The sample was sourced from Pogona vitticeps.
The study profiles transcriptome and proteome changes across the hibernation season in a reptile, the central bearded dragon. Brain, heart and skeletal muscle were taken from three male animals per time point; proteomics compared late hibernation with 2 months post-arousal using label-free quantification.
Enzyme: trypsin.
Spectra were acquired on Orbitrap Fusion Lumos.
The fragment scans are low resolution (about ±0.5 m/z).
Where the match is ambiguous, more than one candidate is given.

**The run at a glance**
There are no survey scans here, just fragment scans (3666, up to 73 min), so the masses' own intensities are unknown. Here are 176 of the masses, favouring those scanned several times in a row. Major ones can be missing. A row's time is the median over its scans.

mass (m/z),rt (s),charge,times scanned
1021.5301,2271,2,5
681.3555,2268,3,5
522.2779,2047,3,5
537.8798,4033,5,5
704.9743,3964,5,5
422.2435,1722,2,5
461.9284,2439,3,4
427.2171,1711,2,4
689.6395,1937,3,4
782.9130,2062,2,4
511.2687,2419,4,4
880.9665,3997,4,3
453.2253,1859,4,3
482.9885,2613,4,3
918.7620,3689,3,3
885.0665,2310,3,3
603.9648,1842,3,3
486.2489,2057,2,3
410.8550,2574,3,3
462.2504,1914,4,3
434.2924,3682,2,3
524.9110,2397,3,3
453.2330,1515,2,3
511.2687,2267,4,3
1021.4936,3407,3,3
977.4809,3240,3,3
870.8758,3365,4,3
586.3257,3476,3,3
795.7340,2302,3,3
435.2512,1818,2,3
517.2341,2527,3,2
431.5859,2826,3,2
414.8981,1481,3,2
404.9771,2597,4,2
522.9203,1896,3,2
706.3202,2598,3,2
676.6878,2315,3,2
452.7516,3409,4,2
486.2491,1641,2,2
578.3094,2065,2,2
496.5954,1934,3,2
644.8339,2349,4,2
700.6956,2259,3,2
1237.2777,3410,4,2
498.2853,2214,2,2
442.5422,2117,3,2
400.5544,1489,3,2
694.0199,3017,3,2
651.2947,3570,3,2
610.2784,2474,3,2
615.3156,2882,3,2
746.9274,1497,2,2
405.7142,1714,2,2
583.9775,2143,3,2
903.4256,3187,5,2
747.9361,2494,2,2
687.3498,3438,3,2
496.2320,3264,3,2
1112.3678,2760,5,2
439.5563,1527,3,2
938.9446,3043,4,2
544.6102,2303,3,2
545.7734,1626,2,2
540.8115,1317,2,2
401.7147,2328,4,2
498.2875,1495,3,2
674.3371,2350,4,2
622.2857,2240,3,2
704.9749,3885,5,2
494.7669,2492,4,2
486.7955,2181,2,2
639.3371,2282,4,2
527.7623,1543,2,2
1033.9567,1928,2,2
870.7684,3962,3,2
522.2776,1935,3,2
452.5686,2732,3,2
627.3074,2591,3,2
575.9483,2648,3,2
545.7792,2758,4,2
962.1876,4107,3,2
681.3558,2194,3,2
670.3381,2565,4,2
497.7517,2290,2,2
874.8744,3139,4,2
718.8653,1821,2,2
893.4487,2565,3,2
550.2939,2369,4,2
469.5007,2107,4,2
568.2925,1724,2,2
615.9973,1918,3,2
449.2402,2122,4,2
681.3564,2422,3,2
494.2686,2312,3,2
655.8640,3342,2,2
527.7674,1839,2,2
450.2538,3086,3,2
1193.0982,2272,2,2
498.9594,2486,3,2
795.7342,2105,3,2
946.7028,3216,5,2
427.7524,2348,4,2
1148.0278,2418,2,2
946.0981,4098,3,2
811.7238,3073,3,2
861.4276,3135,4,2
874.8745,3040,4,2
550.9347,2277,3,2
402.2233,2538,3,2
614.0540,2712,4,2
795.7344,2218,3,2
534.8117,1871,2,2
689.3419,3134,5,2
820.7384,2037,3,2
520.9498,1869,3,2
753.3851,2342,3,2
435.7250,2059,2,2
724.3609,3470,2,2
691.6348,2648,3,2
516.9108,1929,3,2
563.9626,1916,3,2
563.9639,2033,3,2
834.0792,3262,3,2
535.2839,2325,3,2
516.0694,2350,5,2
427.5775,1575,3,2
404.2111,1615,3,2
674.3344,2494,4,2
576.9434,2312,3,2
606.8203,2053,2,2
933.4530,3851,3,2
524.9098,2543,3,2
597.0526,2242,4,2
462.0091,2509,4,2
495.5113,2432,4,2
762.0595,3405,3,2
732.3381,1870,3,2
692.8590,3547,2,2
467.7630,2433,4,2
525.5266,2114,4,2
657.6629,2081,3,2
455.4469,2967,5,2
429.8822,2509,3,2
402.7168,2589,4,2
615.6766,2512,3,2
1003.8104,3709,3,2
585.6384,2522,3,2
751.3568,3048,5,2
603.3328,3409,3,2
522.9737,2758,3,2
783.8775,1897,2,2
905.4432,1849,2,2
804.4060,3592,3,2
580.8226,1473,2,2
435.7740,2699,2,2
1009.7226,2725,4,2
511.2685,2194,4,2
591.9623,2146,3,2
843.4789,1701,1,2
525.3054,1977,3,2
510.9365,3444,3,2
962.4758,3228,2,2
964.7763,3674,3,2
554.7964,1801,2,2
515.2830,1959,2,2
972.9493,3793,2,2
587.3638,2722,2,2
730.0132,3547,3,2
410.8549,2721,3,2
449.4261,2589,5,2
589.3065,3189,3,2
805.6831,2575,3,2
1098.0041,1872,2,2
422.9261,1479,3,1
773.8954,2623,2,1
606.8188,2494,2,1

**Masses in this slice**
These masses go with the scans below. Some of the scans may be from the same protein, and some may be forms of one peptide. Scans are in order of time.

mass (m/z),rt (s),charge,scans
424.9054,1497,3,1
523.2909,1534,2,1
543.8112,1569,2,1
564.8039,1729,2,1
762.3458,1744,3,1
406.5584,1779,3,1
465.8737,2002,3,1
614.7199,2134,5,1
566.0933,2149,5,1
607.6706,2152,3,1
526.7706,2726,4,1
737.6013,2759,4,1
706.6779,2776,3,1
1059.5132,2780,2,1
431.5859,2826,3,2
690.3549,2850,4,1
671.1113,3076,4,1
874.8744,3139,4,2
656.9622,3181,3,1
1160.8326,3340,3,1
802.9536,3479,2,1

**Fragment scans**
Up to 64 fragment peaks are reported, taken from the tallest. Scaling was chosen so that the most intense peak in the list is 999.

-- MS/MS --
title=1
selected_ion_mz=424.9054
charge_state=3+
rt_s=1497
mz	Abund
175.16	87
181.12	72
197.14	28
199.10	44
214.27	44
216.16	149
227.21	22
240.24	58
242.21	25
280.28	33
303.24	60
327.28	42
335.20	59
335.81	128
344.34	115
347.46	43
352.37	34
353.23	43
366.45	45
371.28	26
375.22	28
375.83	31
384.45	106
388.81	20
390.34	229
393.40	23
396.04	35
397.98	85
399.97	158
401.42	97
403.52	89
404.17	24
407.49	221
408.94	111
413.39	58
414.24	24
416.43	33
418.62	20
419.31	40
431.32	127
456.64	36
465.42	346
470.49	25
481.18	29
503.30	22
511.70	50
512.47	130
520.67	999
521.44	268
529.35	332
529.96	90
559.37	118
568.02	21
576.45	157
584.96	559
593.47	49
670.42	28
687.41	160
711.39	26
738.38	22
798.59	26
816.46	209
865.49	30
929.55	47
Call: SQQLEQKQKR
Assignment confidence: confident
Source protein: MAP7 domain-containing protein 2 isoform X1 (MAP7D2, A0ABM5FYB8)
Explained peaks:
175.16 y(1)
303.24 y(2)
431.32 y(3)
559.37 y(4)
687.41 y(5)
344.34 y(5)++
816.46 y(6)
408.94 y(6)++
929.55 y(7)
465.42 y(7)++
529.35 y(8)++
593.47 y(9)++
216.16 b(2)
399.97 y(6)-H2O++
199.10 b(2)-NH3

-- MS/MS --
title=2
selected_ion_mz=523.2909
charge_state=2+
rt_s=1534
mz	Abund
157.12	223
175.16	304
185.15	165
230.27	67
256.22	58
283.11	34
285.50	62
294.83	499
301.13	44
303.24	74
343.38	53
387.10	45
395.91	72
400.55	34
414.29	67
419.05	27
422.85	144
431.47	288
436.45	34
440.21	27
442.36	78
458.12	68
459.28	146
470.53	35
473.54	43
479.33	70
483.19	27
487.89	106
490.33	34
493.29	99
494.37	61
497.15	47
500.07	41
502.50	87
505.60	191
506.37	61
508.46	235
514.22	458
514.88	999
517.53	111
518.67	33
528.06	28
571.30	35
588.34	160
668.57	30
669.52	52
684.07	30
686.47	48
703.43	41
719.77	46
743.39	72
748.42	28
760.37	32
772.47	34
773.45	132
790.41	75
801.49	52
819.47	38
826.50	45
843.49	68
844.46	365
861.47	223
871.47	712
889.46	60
Call: AIASDERKR
Assignment confidence: confident
Source protein: Serine/threonine-protein phosphatase (PPP5C, A0ABM5ETK3)
Explained peaks:
175.16 y(1)
303.24 y(2)
459.28 y(3)
588.34 y(4)
294.83 y(4)++
703.43 y(5)
790.41 y(6)
861.47 y(7)
431.47 y(7)++
487.89 y(8)++
185.15 b(2)
256.22 b(3)
743.39 b(7)
871.47 b(8)
442.36 y(3)-NH3
571.30 y(4)-NH3
686.47 y(5)-NH3
772.47 y(6)-H2O
773.45 y(6)-NH3
844.46 y(7)-NH3
440.21 b(5)-H2O
157.12 a(2) or y(1)-H2O
514.22 parent-H2O++

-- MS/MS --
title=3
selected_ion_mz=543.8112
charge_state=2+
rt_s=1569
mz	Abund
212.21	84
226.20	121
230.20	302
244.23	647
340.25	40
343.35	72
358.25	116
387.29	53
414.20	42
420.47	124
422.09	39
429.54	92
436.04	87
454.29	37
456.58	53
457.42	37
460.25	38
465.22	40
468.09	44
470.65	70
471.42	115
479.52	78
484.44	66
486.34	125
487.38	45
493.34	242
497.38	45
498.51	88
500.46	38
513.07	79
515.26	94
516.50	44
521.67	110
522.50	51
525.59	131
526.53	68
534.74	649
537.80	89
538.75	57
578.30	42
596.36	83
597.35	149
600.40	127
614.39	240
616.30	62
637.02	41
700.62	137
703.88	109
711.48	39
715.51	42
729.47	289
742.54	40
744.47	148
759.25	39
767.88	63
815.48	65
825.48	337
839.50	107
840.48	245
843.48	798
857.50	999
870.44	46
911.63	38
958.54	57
Call: TKQEEKVPK
Assignment confidence: confident
Source protein: Versican core protein (VCAN, A0A6J0TBW9)
Explained peaks:
244.23 y(2)
343.35 y(3)
471.42 y(4)
600.40 y(5)
729.47 y(6)
857.50 y(7)
429.54 y(7)++
493.34 y(8)++
230.20 b(2)
358.25 b(3)
616.30 b(5)
744.47 b(6)
843.48 b(7)
226.20 y(2)-H2O
454.29 y(4)-NH3
711.48 y(6)-H2O
839.50 y(7)-H2O
840.48 y(7)-NH3
420.47 y(7)-H2O++
212.21 b(2)-H2O
340.25 b(3)-H2O
825.48 b(7)-H2O
815.48 a(7)
534.74 parent-H2O++

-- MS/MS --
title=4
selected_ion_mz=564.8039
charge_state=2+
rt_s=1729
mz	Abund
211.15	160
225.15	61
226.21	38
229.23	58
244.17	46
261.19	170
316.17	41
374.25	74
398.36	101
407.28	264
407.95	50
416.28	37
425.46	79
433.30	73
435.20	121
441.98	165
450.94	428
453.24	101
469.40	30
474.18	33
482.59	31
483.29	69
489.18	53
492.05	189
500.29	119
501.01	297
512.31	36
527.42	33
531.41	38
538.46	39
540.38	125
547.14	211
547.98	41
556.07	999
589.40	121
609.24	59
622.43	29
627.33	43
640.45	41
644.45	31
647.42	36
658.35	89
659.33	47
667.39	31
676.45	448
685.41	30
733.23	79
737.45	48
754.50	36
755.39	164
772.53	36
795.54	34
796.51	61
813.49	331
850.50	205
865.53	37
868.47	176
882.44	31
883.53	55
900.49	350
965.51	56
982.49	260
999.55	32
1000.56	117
Call: (+42.01)-SVSHSSKLNK
Assignment confidence: confident
Source protein: Glutamine synthetase (LOC110087437, A0A6J0UVP6)
Explained peaks:
261.19 y(2)
374.25 y(3)
589.40 y(5)
676.45 y(6)
813.49 y(7)
407.28 y(7)++
900.49 y(8)
450.94 y(8)++
999.55 y(9)
500.29 y(9)++
229.23 b(2)
316.17 b(3)
453.24 b(4)
540.38 b(5)
627.33 b(6)
755.39 b(7)
868.47 b(8)
982.49 b(9)
244.17 y(2)-NH3
658.35 y(6)-H2O
795.54 y(7)-H2O
796.51 y(7)-NH3
398.36 y(7)-H2O++
882.44 y(8)-H2O
883.53 y(8)-NH3
441.98 y(8)-H2O++
211.15 b(2)-H2O
435.20 b(4)-H2O
609.24 b(6)-H2O
737.45 b(7)-H2O
850.50 b(8)-H2O
965.51 b(9)-NH3
512.31 a(5)
556.07 parent-H2O++

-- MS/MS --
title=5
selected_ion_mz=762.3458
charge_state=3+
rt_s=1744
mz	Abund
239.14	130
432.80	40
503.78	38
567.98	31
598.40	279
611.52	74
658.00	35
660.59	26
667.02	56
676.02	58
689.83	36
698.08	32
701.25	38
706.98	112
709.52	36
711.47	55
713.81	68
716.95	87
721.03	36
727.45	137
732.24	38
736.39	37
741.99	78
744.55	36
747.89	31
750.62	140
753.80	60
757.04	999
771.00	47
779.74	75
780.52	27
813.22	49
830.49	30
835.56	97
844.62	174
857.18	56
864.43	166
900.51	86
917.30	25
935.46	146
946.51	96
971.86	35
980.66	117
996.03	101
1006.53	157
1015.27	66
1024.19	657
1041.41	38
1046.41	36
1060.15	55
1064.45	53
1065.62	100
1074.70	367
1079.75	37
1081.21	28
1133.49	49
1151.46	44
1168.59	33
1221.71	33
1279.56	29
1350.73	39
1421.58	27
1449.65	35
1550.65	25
Call: HTSC(+57.02)SSTSSESKAAHEPSAAPR
Assignment confidence: confident
Source protein: Stromal interaction molecule 2 isoform X1 (STIM2, A0A6J0SM42)
Explained peaks:
598.40 y(6)
727.45 y(7)
864.43 y(8)
432.80 y(8)++
935.46 y(9)
1006.53 y(10)
503.78 y(10)++
567.98 y(11)++
1221.71 y(12)
611.52 y(12)++
857.18 y(17)++
900.51 y(18)++
980.66 y(19)++
1024.19 y(20)++
1074.70 y(21)++
716.95 y(21)+++
239.14 b(2)
1064.45 b(10)
1151.46 b(11)
1279.56 b(12)
1421.58 b(14)
711.47 b(14)++
844.62 b(16)++
1065.62 y(21)-H2O++
1046.41 b(10)-H2O
1133.49 b(11)-H2O
771.00 b(15)-H2O++
835.56 b(16)-H2O++

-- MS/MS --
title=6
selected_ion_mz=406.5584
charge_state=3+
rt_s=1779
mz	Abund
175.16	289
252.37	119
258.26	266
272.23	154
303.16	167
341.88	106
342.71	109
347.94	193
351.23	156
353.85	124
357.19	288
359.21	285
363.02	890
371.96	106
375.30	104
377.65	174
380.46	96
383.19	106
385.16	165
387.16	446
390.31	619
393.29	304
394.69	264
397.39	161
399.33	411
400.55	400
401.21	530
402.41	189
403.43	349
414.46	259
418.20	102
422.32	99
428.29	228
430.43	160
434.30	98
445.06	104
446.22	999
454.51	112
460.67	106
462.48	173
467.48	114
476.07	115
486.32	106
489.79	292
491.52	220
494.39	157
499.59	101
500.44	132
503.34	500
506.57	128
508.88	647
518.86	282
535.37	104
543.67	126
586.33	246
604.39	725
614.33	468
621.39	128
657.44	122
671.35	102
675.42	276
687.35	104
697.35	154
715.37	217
Call: RSDSPATLSKR
Assignment confidence: confident
Source protein: MAP7 domain-containing protein 2 isoform X1 (MAP7D2, A0ABM5FYB8)
Explained peaks:
175.16 y(1)
303.16 y(2)
390.31 y(3)
503.34 y(4)
604.39 y(5)
675.42 y(6)
387.16 y(7)++
430.43 y(8)++
359.21 b(3)
446.22 b(4)
272.23 b(5)++
614.33 b(6)
715.37 b(7)
486.32 y(4)-NH3
697.35 b(7)-H2O

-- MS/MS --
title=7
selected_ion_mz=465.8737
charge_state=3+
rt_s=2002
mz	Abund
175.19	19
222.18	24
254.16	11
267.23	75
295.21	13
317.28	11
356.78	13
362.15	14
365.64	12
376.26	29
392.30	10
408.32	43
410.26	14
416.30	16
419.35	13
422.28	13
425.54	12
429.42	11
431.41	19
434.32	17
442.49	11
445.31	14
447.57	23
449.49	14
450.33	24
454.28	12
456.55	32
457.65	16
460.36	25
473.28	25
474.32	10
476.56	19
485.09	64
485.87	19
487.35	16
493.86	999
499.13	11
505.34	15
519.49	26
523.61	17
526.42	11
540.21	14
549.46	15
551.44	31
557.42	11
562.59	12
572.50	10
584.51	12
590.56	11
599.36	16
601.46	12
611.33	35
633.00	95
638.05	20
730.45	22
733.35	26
Call: MYDPRGGQDNSR
Assignment confidence: confident
Source protein: Glutamine synthetase (LOC110087437, A0A6J0UVP6)
Explained peaks:
376.26 y(3)
733.35 y(7)
493.86 y(9)++
551.44 y(10)++
633.00 y(11)++
611.33 b(11)++
473.28 y(4)-H2O
267.23 a(2)
474.32 y(4)-H2O iso1

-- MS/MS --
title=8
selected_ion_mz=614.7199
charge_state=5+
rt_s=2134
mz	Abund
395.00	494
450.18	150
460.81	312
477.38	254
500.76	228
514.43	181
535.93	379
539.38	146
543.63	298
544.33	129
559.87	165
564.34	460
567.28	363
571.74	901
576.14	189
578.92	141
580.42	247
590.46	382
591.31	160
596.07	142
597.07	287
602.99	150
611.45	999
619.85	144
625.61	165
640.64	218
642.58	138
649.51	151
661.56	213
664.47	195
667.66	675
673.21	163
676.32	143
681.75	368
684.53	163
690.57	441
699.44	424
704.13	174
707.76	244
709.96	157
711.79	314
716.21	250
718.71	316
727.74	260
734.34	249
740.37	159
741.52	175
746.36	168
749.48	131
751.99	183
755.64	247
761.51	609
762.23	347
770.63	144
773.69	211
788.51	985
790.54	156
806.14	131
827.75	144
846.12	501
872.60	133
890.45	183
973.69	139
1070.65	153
Call: HAQLESSHHPRQPGKPPDPGQPTLSKSR
Assignment confidence: confident
Source protein: Protein piccolo isoform X3 (PCLO, A0ABM5GGW9)
Explained peaks:
477.38 y(4)
590.46 y(5)
788.51 y(7)
395.00 y(7)++
1070.65 y(10)
535.93 y(10)++
690.57 y(13)++
450.18 b(4)
890.45 b(8)
514.43 b(9)++
846.12 b(15)++
667.66 b(18)+++
761.51 b(21)+++
973.69 y(9) or y(18)++
611.45 parent-H2O^5
591.31 y(5) iso1

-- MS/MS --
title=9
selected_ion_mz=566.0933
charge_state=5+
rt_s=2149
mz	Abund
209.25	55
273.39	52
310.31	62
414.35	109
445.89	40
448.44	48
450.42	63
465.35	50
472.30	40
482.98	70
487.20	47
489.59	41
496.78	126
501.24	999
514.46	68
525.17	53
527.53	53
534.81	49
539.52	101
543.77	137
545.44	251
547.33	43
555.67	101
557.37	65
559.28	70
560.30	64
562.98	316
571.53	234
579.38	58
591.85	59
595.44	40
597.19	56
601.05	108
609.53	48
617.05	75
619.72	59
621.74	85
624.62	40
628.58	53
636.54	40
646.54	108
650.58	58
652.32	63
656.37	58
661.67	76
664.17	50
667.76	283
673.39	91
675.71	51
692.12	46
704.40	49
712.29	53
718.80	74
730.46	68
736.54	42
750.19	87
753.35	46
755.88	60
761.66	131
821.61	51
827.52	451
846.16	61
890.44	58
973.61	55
Relative to scan 8, this peptide measures about 243.13 Da lighter. Recurring here: that scan's b(4), b(8), b(15)++, b(18)+++ and b(21)+++. Moved by the same mass, divided by the ion's charge: scan 8's y(7) to 545.44 (y(5) here), y(10) to 827.52 (y(8) here), y(10)++ to 414.35 (y(8)++ here).
Call: HAQLESSHHPRQPGKPPDPGQPTLSK
Assignment confidence: confident
Source protein: Protein piccolo isoform X3 (PCLO, A0ABM5GGW9)
Explained peaks:
448.44 y(4)
545.44 y(5)
673.39 y(6)
730.46 y(7)
827.52 y(8)
414.35 y(8)++
601.05 y(17)+++
646.54 y(18)+++
750.19 y(21)+++
209.25 b(2)
450.42 b(4)
579.38 b(5)
890.44 b(8)
846.16 b(15)++
667.76 b(18)+++
761.66 b(21)+++

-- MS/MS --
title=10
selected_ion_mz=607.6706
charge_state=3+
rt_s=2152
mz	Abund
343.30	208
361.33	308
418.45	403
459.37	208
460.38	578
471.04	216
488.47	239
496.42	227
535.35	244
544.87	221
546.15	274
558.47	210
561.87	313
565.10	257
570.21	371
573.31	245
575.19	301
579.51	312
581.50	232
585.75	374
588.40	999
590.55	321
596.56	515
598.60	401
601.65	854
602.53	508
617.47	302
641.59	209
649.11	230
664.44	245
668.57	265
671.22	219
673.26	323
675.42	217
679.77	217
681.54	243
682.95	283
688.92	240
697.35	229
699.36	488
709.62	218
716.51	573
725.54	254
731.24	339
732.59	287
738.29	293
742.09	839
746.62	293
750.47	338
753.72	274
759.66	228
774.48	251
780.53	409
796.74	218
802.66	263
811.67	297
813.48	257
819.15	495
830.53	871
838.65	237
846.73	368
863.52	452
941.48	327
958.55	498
Call: KAFKSSTIQNQQVVSR
Assignment confidence: confident
Source protein: Wiskott-Aldrich syndrome protein family member (LOC110074267, A0ABM5EVC0)
Explained peaks:
361.33 y(3)
460.38 y(4)
588.40 y(5)
716.51 y(6)
830.53 y(7)
958.55 y(8)
738.29 y(13)++
811.67 y(14)++
750.47 b(7)
863.52 b(8)
496.42 b(9)++
617.47 b(11)++
681.54 b(12)++
731.24 b(13)++
780.53 b(14)++
343.30 y(3)-H2O
813.48 y(7)-NH3

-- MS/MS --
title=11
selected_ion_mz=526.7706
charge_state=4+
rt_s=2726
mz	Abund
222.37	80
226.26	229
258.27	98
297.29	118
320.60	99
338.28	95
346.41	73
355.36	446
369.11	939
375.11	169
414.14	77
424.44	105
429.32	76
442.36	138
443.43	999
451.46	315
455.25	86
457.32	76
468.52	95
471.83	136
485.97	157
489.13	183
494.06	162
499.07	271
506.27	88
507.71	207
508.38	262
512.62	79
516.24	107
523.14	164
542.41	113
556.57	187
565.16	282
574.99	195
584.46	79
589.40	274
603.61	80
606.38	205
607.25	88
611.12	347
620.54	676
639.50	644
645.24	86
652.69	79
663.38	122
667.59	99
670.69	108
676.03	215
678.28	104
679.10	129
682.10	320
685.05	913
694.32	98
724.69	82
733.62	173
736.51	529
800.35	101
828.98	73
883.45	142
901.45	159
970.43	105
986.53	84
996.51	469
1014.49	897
Call: ASGHYFHTIPQEPPVPAQK
Assignment confidence: confident
Source protein: Reticulon (RTN3, A0ABM5F440)
Explained peaks:
346.41 y(3)
443.43 y(4)
222.37 y(4)++
542.41 y(5)
639.50 y(6)
736.51 y(7)
369.11 y(7)++
516.24 b(5)
663.38 b(6)
800.35 b(7)
901.45 b(8)
451.46 b(8)++
1014.49 b(9)
507.71 b(9)++
556.57 b(10)++
620.54 b(11)++
414.14 b(11)+++
685.05 b(12)++
457.32 b(12)+++
733.62 b(13)++
883.45 b(8)-H2O
676.03 b(12)-H2O++

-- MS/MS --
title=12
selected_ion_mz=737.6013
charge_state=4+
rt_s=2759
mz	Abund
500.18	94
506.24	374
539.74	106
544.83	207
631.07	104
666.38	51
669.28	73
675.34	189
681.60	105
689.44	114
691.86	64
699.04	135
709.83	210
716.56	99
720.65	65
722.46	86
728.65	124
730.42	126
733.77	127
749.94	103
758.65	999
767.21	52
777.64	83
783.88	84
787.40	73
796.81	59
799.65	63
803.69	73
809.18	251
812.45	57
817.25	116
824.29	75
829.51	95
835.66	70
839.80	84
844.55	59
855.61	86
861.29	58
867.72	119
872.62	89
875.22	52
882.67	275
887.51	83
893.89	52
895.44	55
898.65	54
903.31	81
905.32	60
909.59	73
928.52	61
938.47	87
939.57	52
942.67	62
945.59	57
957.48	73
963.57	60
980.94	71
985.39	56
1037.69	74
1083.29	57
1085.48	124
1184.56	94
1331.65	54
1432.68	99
Call: AKEPSSPGTDDVFTPGTGDSPSNQRIMR
Assignment confidence: fairly confident
Source protein: Sodium/hydrogen exchanger (SLC9A1, A0ABM5ETA4)
Explained peaks:
817.25 y(6)
544.83 y(9)++
631.07 y(11)++
681.60 y(12)++
709.83 y(13)++
758.65 y(14)++
506.24 y(14)+++
809.18 y(15)++
539.74 y(15)+++
882.67 y(16)++
855.61 b(9)
1085.48 b(11)
1184.56 b(12)
1331.65 b(13)
666.38 b(13)++
1432.68 b(14)
844.55 b(17)++
887.51 y(7)-NH3

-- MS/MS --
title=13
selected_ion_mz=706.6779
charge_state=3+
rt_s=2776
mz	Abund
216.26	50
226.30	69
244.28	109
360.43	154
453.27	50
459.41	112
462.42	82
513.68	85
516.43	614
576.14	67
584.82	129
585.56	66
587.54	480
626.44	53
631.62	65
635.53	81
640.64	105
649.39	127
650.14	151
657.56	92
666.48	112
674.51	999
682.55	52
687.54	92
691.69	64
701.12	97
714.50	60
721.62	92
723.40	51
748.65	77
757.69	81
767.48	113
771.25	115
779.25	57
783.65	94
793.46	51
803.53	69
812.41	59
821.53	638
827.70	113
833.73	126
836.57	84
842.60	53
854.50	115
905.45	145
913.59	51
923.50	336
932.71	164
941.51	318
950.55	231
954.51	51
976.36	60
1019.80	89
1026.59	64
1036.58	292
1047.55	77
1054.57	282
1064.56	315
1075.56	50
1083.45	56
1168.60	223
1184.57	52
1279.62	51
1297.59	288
Call: LTGQHETSSINEFSAGVANR
Assignment confidence: confident
Source protein: Glutamine synthetase (LOC110087437, A0A6J0UVP6)
Explained peaks:
360.43 y(3)
459.41 y(4)
516.43 y(5)
587.54 y(6)
674.51 y(7)
821.53 y(8)
950.55 y(9)
1064.56 y(10)
635.53 y(18)+++
666.48 b(6)
767.48 b(7)
854.50 b(8)
941.51 b(9)
1054.57 b(10)
1168.60 b(11)
584.82 b(11)++
1297.59 b(12)
803.53 y(8)-H2O
1047.55 y(10)-NH3
836.57 b(8)-H2O
923.50 b(9)-H2O
1036.58 b(10)-H2O
1279.62 b(12)-H2O
640.64 b(12)-H2O++
757.69 b(14)-H2O++
244.28 a(3)
913.59 a(9)
649.39 b(12)++ or b(6)-NH3
701.12 parent-H2O+++

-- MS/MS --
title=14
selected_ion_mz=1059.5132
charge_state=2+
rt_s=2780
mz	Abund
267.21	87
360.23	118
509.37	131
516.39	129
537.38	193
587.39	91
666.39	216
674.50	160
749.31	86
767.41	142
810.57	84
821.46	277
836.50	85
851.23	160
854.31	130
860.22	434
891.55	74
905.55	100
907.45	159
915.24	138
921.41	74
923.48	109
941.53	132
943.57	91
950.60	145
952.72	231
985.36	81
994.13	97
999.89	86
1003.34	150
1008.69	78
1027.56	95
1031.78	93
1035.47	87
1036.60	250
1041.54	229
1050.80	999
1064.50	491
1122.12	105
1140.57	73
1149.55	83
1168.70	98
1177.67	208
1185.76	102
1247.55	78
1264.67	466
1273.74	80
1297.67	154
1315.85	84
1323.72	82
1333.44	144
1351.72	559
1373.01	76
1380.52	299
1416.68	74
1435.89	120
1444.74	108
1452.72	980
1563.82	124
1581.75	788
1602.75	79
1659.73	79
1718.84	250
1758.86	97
The same neutral mass as scan 13, in a different charge state and at about the same time. The peaks in common include scan 13's b(12), y(3), y(5), y(6), y(7), y(8), y(9) and y(10).
Call: LTGQHETSSINEFSAGVANR
Assignment confidence: confident
Source protein: Glutamine synthetase (LOC110087437, A0A6J0UVP6)
Explained peaks:
360.23 y(3)
516.39 y(5)
587.39 y(6)
674.50 y(7)
821.46 y(8)
950.60 y(9)
1064.50 y(10)
1177.67 y(11)
1264.67 y(12)
1351.72 y(13)
1452.72 y(14)
1581.75 y(15)
1718.84 y(16)
860.22 y(16)++
952.72 y(18)++
537.38 b(5)
666.39 b(6)
767.41 b(7)
854.31 b(8)
941.53 b(9)
1168.70 b(11)
1297.67 b(12)
1444.74 b(13)
1602.75 b(15)
1659.73 b(16)
1758.86 b(17)
1247.55 y(12)-NH3
1563.82 y(15)-H2O
943.57 y(18)-H2O++
994.13 y(19)-H2O++
749.31 b(7)-H2O
836.50 b(8)-H2O
923.48 b(9)-H2O
1036.60 b(10)-H2O
509.37 a(5)
1140.57 a(11)
1416.68 a(13)
1050.80 parent-H2O++

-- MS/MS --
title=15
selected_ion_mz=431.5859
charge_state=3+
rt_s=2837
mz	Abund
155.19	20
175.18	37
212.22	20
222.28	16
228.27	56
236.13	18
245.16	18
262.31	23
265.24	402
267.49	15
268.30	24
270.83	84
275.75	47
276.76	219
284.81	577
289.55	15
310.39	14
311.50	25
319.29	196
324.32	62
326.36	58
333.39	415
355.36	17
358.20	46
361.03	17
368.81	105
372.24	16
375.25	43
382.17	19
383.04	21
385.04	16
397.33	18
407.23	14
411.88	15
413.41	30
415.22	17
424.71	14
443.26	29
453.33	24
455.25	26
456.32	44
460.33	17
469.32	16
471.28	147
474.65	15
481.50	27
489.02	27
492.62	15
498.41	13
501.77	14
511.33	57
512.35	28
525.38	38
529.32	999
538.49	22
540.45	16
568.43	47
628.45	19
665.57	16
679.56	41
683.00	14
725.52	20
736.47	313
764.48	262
Call: SGGRIPPVPGLSR
Assignment confidence: confident
Source protein: Reticulon (RTN3, A0ABM5F440)
Explained peaks:
175.18 y(1)
262.31 y(2)
375.25 y(3)
529.32 y(5)
265.24 y(5)++
725.52 y(7)
471.28 b(5)
568.43 b(6)
284.81 b(6)++
333.39 b(7)++
764.48 b(8)
511.33 y(5)-H2O
453.33 b(5)-H2O
443.26 a(5)

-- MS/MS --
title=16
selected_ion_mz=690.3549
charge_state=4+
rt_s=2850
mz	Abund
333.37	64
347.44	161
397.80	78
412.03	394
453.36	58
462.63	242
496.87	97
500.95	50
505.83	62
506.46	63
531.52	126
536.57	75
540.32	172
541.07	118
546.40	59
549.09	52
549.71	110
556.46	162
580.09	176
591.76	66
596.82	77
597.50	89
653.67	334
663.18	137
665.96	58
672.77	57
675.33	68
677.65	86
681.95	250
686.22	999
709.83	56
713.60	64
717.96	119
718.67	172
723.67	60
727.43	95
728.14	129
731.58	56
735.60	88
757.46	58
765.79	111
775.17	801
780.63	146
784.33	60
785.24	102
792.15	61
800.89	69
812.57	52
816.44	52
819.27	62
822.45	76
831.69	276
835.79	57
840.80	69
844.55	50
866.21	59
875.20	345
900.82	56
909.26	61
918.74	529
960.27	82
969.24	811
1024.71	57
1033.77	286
Call: RLTGQHETSSINEFSAGVANRGASIR
Assignment confidence: confident
Source protein: Glutamine synthetase (LOC110087437, A0A6J0UVP6)
Explained peaks:
580.09 y(12)++
653.67 y(13)++
717.96 y(14)++
775.17 y(15)++
831.69 y(16)++
875.20 y(17)++
918.74 y(18)++
969.24 y(19)++
1033.77 y(20)++
556.46 b(5)
347.44 b(6)++
822.45 b(7)
412.03 b(7)++
462.63 b(8)++
727.43 b(13)++
800.89 b(14)++
675.33 b(6)-H2O
686.22 parent-H2O++++

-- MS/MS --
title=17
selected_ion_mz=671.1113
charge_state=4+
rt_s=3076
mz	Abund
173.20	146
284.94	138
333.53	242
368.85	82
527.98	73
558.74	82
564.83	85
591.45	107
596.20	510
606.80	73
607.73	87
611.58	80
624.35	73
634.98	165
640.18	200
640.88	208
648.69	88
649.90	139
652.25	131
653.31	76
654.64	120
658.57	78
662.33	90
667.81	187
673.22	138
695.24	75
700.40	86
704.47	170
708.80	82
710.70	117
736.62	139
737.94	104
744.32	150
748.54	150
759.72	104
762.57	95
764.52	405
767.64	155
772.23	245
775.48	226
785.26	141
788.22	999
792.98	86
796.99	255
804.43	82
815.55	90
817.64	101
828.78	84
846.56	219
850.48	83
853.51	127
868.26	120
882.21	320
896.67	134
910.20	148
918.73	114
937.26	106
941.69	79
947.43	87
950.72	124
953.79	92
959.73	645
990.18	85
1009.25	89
Compared with scan 15, this peptide measures about 1388.68 Da heavier. Recurring here: that scan's b(6)++ and b(8). Moved by the same mass, divided by the ion's charge: scan 15's y(5)++ to 959.73 (y(19)++ here).
Call: SGGRIPPVPGLSRQSSGTTAALEEVSK
Assignment confidence: confident
Source protein: Reticulon (RTN3, A0ABM5F440)
Explained peaks:
591.45 y(5)
704.47 y(6)
775.48 y(7)
846.56 y(8)
947.43 y(9)
882.21 y(17)++
959.73 y(19)++
1009.25 y(20)++
284.94 b(6)++
764.52 b(8)
817.64 b(17)++
868.26 b(18)++
918.73 b(19)++ or b(10)

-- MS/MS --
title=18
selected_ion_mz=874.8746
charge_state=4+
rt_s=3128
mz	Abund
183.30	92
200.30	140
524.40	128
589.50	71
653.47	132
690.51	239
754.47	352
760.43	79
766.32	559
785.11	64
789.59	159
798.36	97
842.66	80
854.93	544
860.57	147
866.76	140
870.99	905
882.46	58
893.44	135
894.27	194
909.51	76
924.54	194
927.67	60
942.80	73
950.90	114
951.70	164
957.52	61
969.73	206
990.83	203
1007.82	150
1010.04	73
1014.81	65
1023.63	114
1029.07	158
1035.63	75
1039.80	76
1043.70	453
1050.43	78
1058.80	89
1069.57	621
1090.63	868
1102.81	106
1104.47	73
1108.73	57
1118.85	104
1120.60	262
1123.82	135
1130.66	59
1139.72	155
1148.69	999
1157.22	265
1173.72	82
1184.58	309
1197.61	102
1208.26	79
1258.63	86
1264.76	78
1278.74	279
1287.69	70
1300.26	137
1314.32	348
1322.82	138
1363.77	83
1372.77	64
Call: QVGQDGC(+57.02)GYFEDRRPSANC(+57.02)DPYAVTEAM(+15.99)MR
Assignment confidence: tentative
Competing matches: QVGQDGC(+57.02)GYFEDRRPSANC(+57.02)DPYAVTEAMM(+15.99)R [tentative]
Source protein: Glutamine synthetase (LOC110087437, A0A6J0UVP6)
Explained peaks (best match):
524.40 y(4)
653.47 y(5)
754.47 y(6)
924.54 y(8)
1184.58 y(10)
866.76 y(15)++
990.83 y(25)+++
1029.07 y(26)+++
1123.82 y(29)+++
589.50 b(15)+++
1157.22 b(20)++
1322.82 b(23)++
882.46 b(23)+++
1069.57 y(9)-H2O
200.30 a(2)
1090.63 y(28)+++ or b(19)-H2O++

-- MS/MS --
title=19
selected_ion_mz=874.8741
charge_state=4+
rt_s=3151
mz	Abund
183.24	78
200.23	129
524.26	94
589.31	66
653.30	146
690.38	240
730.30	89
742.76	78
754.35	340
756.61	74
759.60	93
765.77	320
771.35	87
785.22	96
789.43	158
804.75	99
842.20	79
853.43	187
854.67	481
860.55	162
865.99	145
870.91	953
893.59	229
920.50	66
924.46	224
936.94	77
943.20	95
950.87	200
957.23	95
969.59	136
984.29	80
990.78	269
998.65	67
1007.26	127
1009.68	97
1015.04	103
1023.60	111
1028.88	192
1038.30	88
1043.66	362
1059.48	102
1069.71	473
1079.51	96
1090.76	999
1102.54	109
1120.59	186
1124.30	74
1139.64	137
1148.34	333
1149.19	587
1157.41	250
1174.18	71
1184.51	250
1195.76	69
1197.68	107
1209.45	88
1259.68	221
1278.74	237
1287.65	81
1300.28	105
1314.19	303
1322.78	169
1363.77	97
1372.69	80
Call: QVGQDGC(+57.02)GYFEDRRPSANC(+57.02)DPYAVTEAM(+15.99)MR
Assignment confidence: tentative
Competing matches: QVGQDGC(+57.02)GYFEDRRPSANC(+57.02)DPYAVTEAMM(+15.99)R [doubtful]
Source protein: Glutamine synthetase (LOC110087437, A0A6J0UVP6)
Explained peaks (best match):
524.26 y(4)
653.30 y(5)
754.35 y(6)
853.43 y(7)
924.46 y(8)
1184.51 y(10)
730.30 y(12)++
990.78 y(25)+++
1028.88 y(26)+++
589.31 b(15)+++
1157.41 b(20)++
1322.78 b(23)++
785.22 b(8)-NH3
200.23 a(2)
1090.76 y(28)+++ or b(19)-H2O++
1148.34 b(20)-H2O++ or b(20)-NH3++

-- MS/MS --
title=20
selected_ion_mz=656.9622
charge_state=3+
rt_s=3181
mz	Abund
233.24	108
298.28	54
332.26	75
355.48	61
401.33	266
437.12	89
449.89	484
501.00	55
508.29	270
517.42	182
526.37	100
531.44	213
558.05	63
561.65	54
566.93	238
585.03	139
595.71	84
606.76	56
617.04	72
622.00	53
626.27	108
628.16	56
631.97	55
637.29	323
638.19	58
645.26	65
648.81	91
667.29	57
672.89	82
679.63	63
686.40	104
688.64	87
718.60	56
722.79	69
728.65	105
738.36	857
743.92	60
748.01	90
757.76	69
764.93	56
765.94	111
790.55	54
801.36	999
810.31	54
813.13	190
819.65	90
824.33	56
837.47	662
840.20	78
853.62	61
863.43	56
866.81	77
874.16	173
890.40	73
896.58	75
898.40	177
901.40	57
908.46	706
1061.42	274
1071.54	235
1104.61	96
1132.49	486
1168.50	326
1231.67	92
Call: RPSANC(+57.02)DPYAVTEAMMR
Assignment confidence: confident
Source protein: Glutamine synthetase (LOC110087437, A0A6J0UVP6)
Explained peaks:
437.12 y(3)
508.29 y(4)
637.29 y(5)
738.36 y(6)
837.47 y(7)
908.46 y(8)
1071.54 y(9)
1168.50 y(10)
585.03 y(10)++
526.37 b(5)
686.40 b(6)
801.36 b(7)
401.33 b(7)++
898.40 b(8)
449.89 b(8)++
1061.42 b(9)
531.44 b(9)++
1132.49 b(10)
566.93 b(10)++
1231.67 b(11)
638.19 y(5) iso1

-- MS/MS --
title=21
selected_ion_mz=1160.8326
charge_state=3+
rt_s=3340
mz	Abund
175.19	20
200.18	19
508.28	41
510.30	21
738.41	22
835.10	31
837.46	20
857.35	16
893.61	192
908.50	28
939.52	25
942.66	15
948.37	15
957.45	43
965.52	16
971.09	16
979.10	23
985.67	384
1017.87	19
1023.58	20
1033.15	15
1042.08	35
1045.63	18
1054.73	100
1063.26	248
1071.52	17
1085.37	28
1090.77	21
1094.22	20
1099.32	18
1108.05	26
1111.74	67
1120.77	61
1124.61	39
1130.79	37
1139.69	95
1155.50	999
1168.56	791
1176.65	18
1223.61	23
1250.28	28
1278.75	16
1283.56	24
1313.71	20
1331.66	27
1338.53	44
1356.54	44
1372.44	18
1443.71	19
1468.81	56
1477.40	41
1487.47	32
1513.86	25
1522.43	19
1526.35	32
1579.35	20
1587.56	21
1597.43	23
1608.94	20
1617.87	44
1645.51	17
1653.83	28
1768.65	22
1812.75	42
Compared with scan 20, the neutral mass is about 1511.61 Da heavier. Shared peaks include scan 20's y(4), y(6), y(7), y(8), y(9) and y(10).
Call: QVGQDGC(+57.02)GYFEDRRPSANC(+57.02)DPYAVTEAMMR
Assignment confidence: confident
Source protein: Glutamine synthetase (LOC110087437, A0A6J0UVP6)
Explained peaks:
175.19 y(1)
508.28 y(4)
738.41 y(6)
837.46 y(7)
908.50 y(8)
1071.52 y(9)
1168.56 y(10)
1283.56 y(11)
1812.75 y(16)
1063.26 y(18)++
1120.77 y(19)++
893.61 y(22)+++
1477.40 y(25)++
1023.58 y(26)+++
1356.54 b(12)
835.10 b(14)++
1653.83 b(29)++
1054.73 y(18)-NH3++
510.30 b(5)-H2O
1338.53 b(12)-H2O
1313.71 b(23)-H2O++
1579.35 b(28)-H2O++
200.18 a(2)

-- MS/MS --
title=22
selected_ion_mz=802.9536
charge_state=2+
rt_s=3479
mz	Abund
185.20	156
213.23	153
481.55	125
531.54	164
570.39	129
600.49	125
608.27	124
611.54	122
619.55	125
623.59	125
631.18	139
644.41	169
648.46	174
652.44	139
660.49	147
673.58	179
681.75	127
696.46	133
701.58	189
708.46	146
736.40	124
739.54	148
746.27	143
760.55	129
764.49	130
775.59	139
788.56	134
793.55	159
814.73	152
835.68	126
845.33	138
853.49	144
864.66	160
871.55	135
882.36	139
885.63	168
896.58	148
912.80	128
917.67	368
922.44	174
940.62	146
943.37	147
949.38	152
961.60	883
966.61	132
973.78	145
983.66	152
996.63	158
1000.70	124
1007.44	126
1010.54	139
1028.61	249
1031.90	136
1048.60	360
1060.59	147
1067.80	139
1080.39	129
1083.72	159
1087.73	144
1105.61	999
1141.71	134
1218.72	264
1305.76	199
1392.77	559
Call: IVSSLGSPYGIGSVLR
Assignment confidence: confident
Source protein: Protein piccolo isoform X3 (PCLO, A0ABM5GGW9)
Explained peaks:
701.58 y(7)
864.66 y(8)
961.60 y(9)
481.55 y(9)++
1048.60 y(10)
1105.61 y(11)
1305.76 y(13)
1392.77 y(14)
213.23 b(2)
185.20 a(2)
644.41 y(6) or b(7)
1218.72 y(12) or b(13)

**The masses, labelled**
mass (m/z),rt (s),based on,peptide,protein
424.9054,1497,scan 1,SQQLEQKQKR,MAP7D2
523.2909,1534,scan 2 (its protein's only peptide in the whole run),AIASDERKR,PPP5C (rests on one peptide)
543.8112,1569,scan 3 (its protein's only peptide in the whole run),TKQEEKVPK,VCAN (rests on one peptide)
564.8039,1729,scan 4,(+42.01)-SVSHSSKLNK,Glutamine synthetase (A0A6J0UVP6)
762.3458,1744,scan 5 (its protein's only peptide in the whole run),HTSC(+57.02)SSTSSESKAAHEPSAAPR,STIM2 (rests on one peptide)
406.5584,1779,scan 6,RSDSPATLSKR,MAP7D2
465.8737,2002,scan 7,MYDPRGGQDNSR,Glutamine synthetase (A0A6J0UVP6)
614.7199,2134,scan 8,HAQLESSHHPRQPGKPPDPGQPTLSKSR,PCLO
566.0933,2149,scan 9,HAQLESSHHPRQPGKPPDPGQPTLSK,PCLO
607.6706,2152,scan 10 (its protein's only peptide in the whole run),KAFKSSTIQNQQVVSR,Wiskott-Aldrich syndrome protein family member (A0ABM5EVC0) (rests on one peptide)
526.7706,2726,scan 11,ASGHYFHTIPQEPPVPAQK,RTN3
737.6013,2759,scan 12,AKEPSSPGTDDVFTPGTGDSPSNQRIMR,SLC9A1
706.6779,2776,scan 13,LTGQHETSSINEFSAGVANR,Glutamine synthetase (A0A6J0UVP6)
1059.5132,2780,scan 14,LTGQHETSSINEFSAGVANR,Glutamine synthetase (A0A6J0UVP6)
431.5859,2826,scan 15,SGGRIPPVPGLSR,RTN3
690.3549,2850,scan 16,RLTGQHETSSINEFSAGVANRGASIR,Glutamine synthetase (A0A6J0UVP6)
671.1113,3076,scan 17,SGGRIPPVPGLSRQSSGTTAALEEVSK,RTN3
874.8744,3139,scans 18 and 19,QVGQDGC(+57.02)GYFEDRRPSANC(+57.02)DPYAVTEAM(+15.99)MR (site uncertain),Glutamine synthetase (A0A6J0UVP6)
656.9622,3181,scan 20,RPSANC(+57.02)DPYAVTEAMMR,Glutamine synthetase (A0A6J0UVP6)
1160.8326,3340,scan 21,QVGQDGC(+57.02)GYFEDRRPSANC(+57.02)DPYAVTEAMMR,Glutamine synthetase (A0A6J0UVP6)
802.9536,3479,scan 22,IVSSLGSPYGIGSVLR,PCLO

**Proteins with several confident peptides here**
- Scans 1 and 6: 2 peptides of MAP7 domain-containing protein 2 isoform X1 (MAP7D2, A0ABM5FYB8). These scans cover residues 141-150 and 351-361 of its 785 residues.
- Scans 4, 7, 13, 14, 16, 18, 19, 20 and 21: 6 peptides of Glutamine synthetase (LOC110087437, A0A6J0UVP6). These scans cover residues 2-11, 287-324 and 328-357 of its 384 residues.
- Scans 8, 9 and 22: 3 peptides of Protein piccolo isoform X3 (PCLO, A0ABM5GGW9). These scans cover residues 94-121 and 3156-3171 of its 5299 residues.
- Scans 11, 15 and 17: 3 peptides of Reticulon (RTN3, A0ABM5F440). These scans cover residues 228-254 and 606-624 of its 871 residues.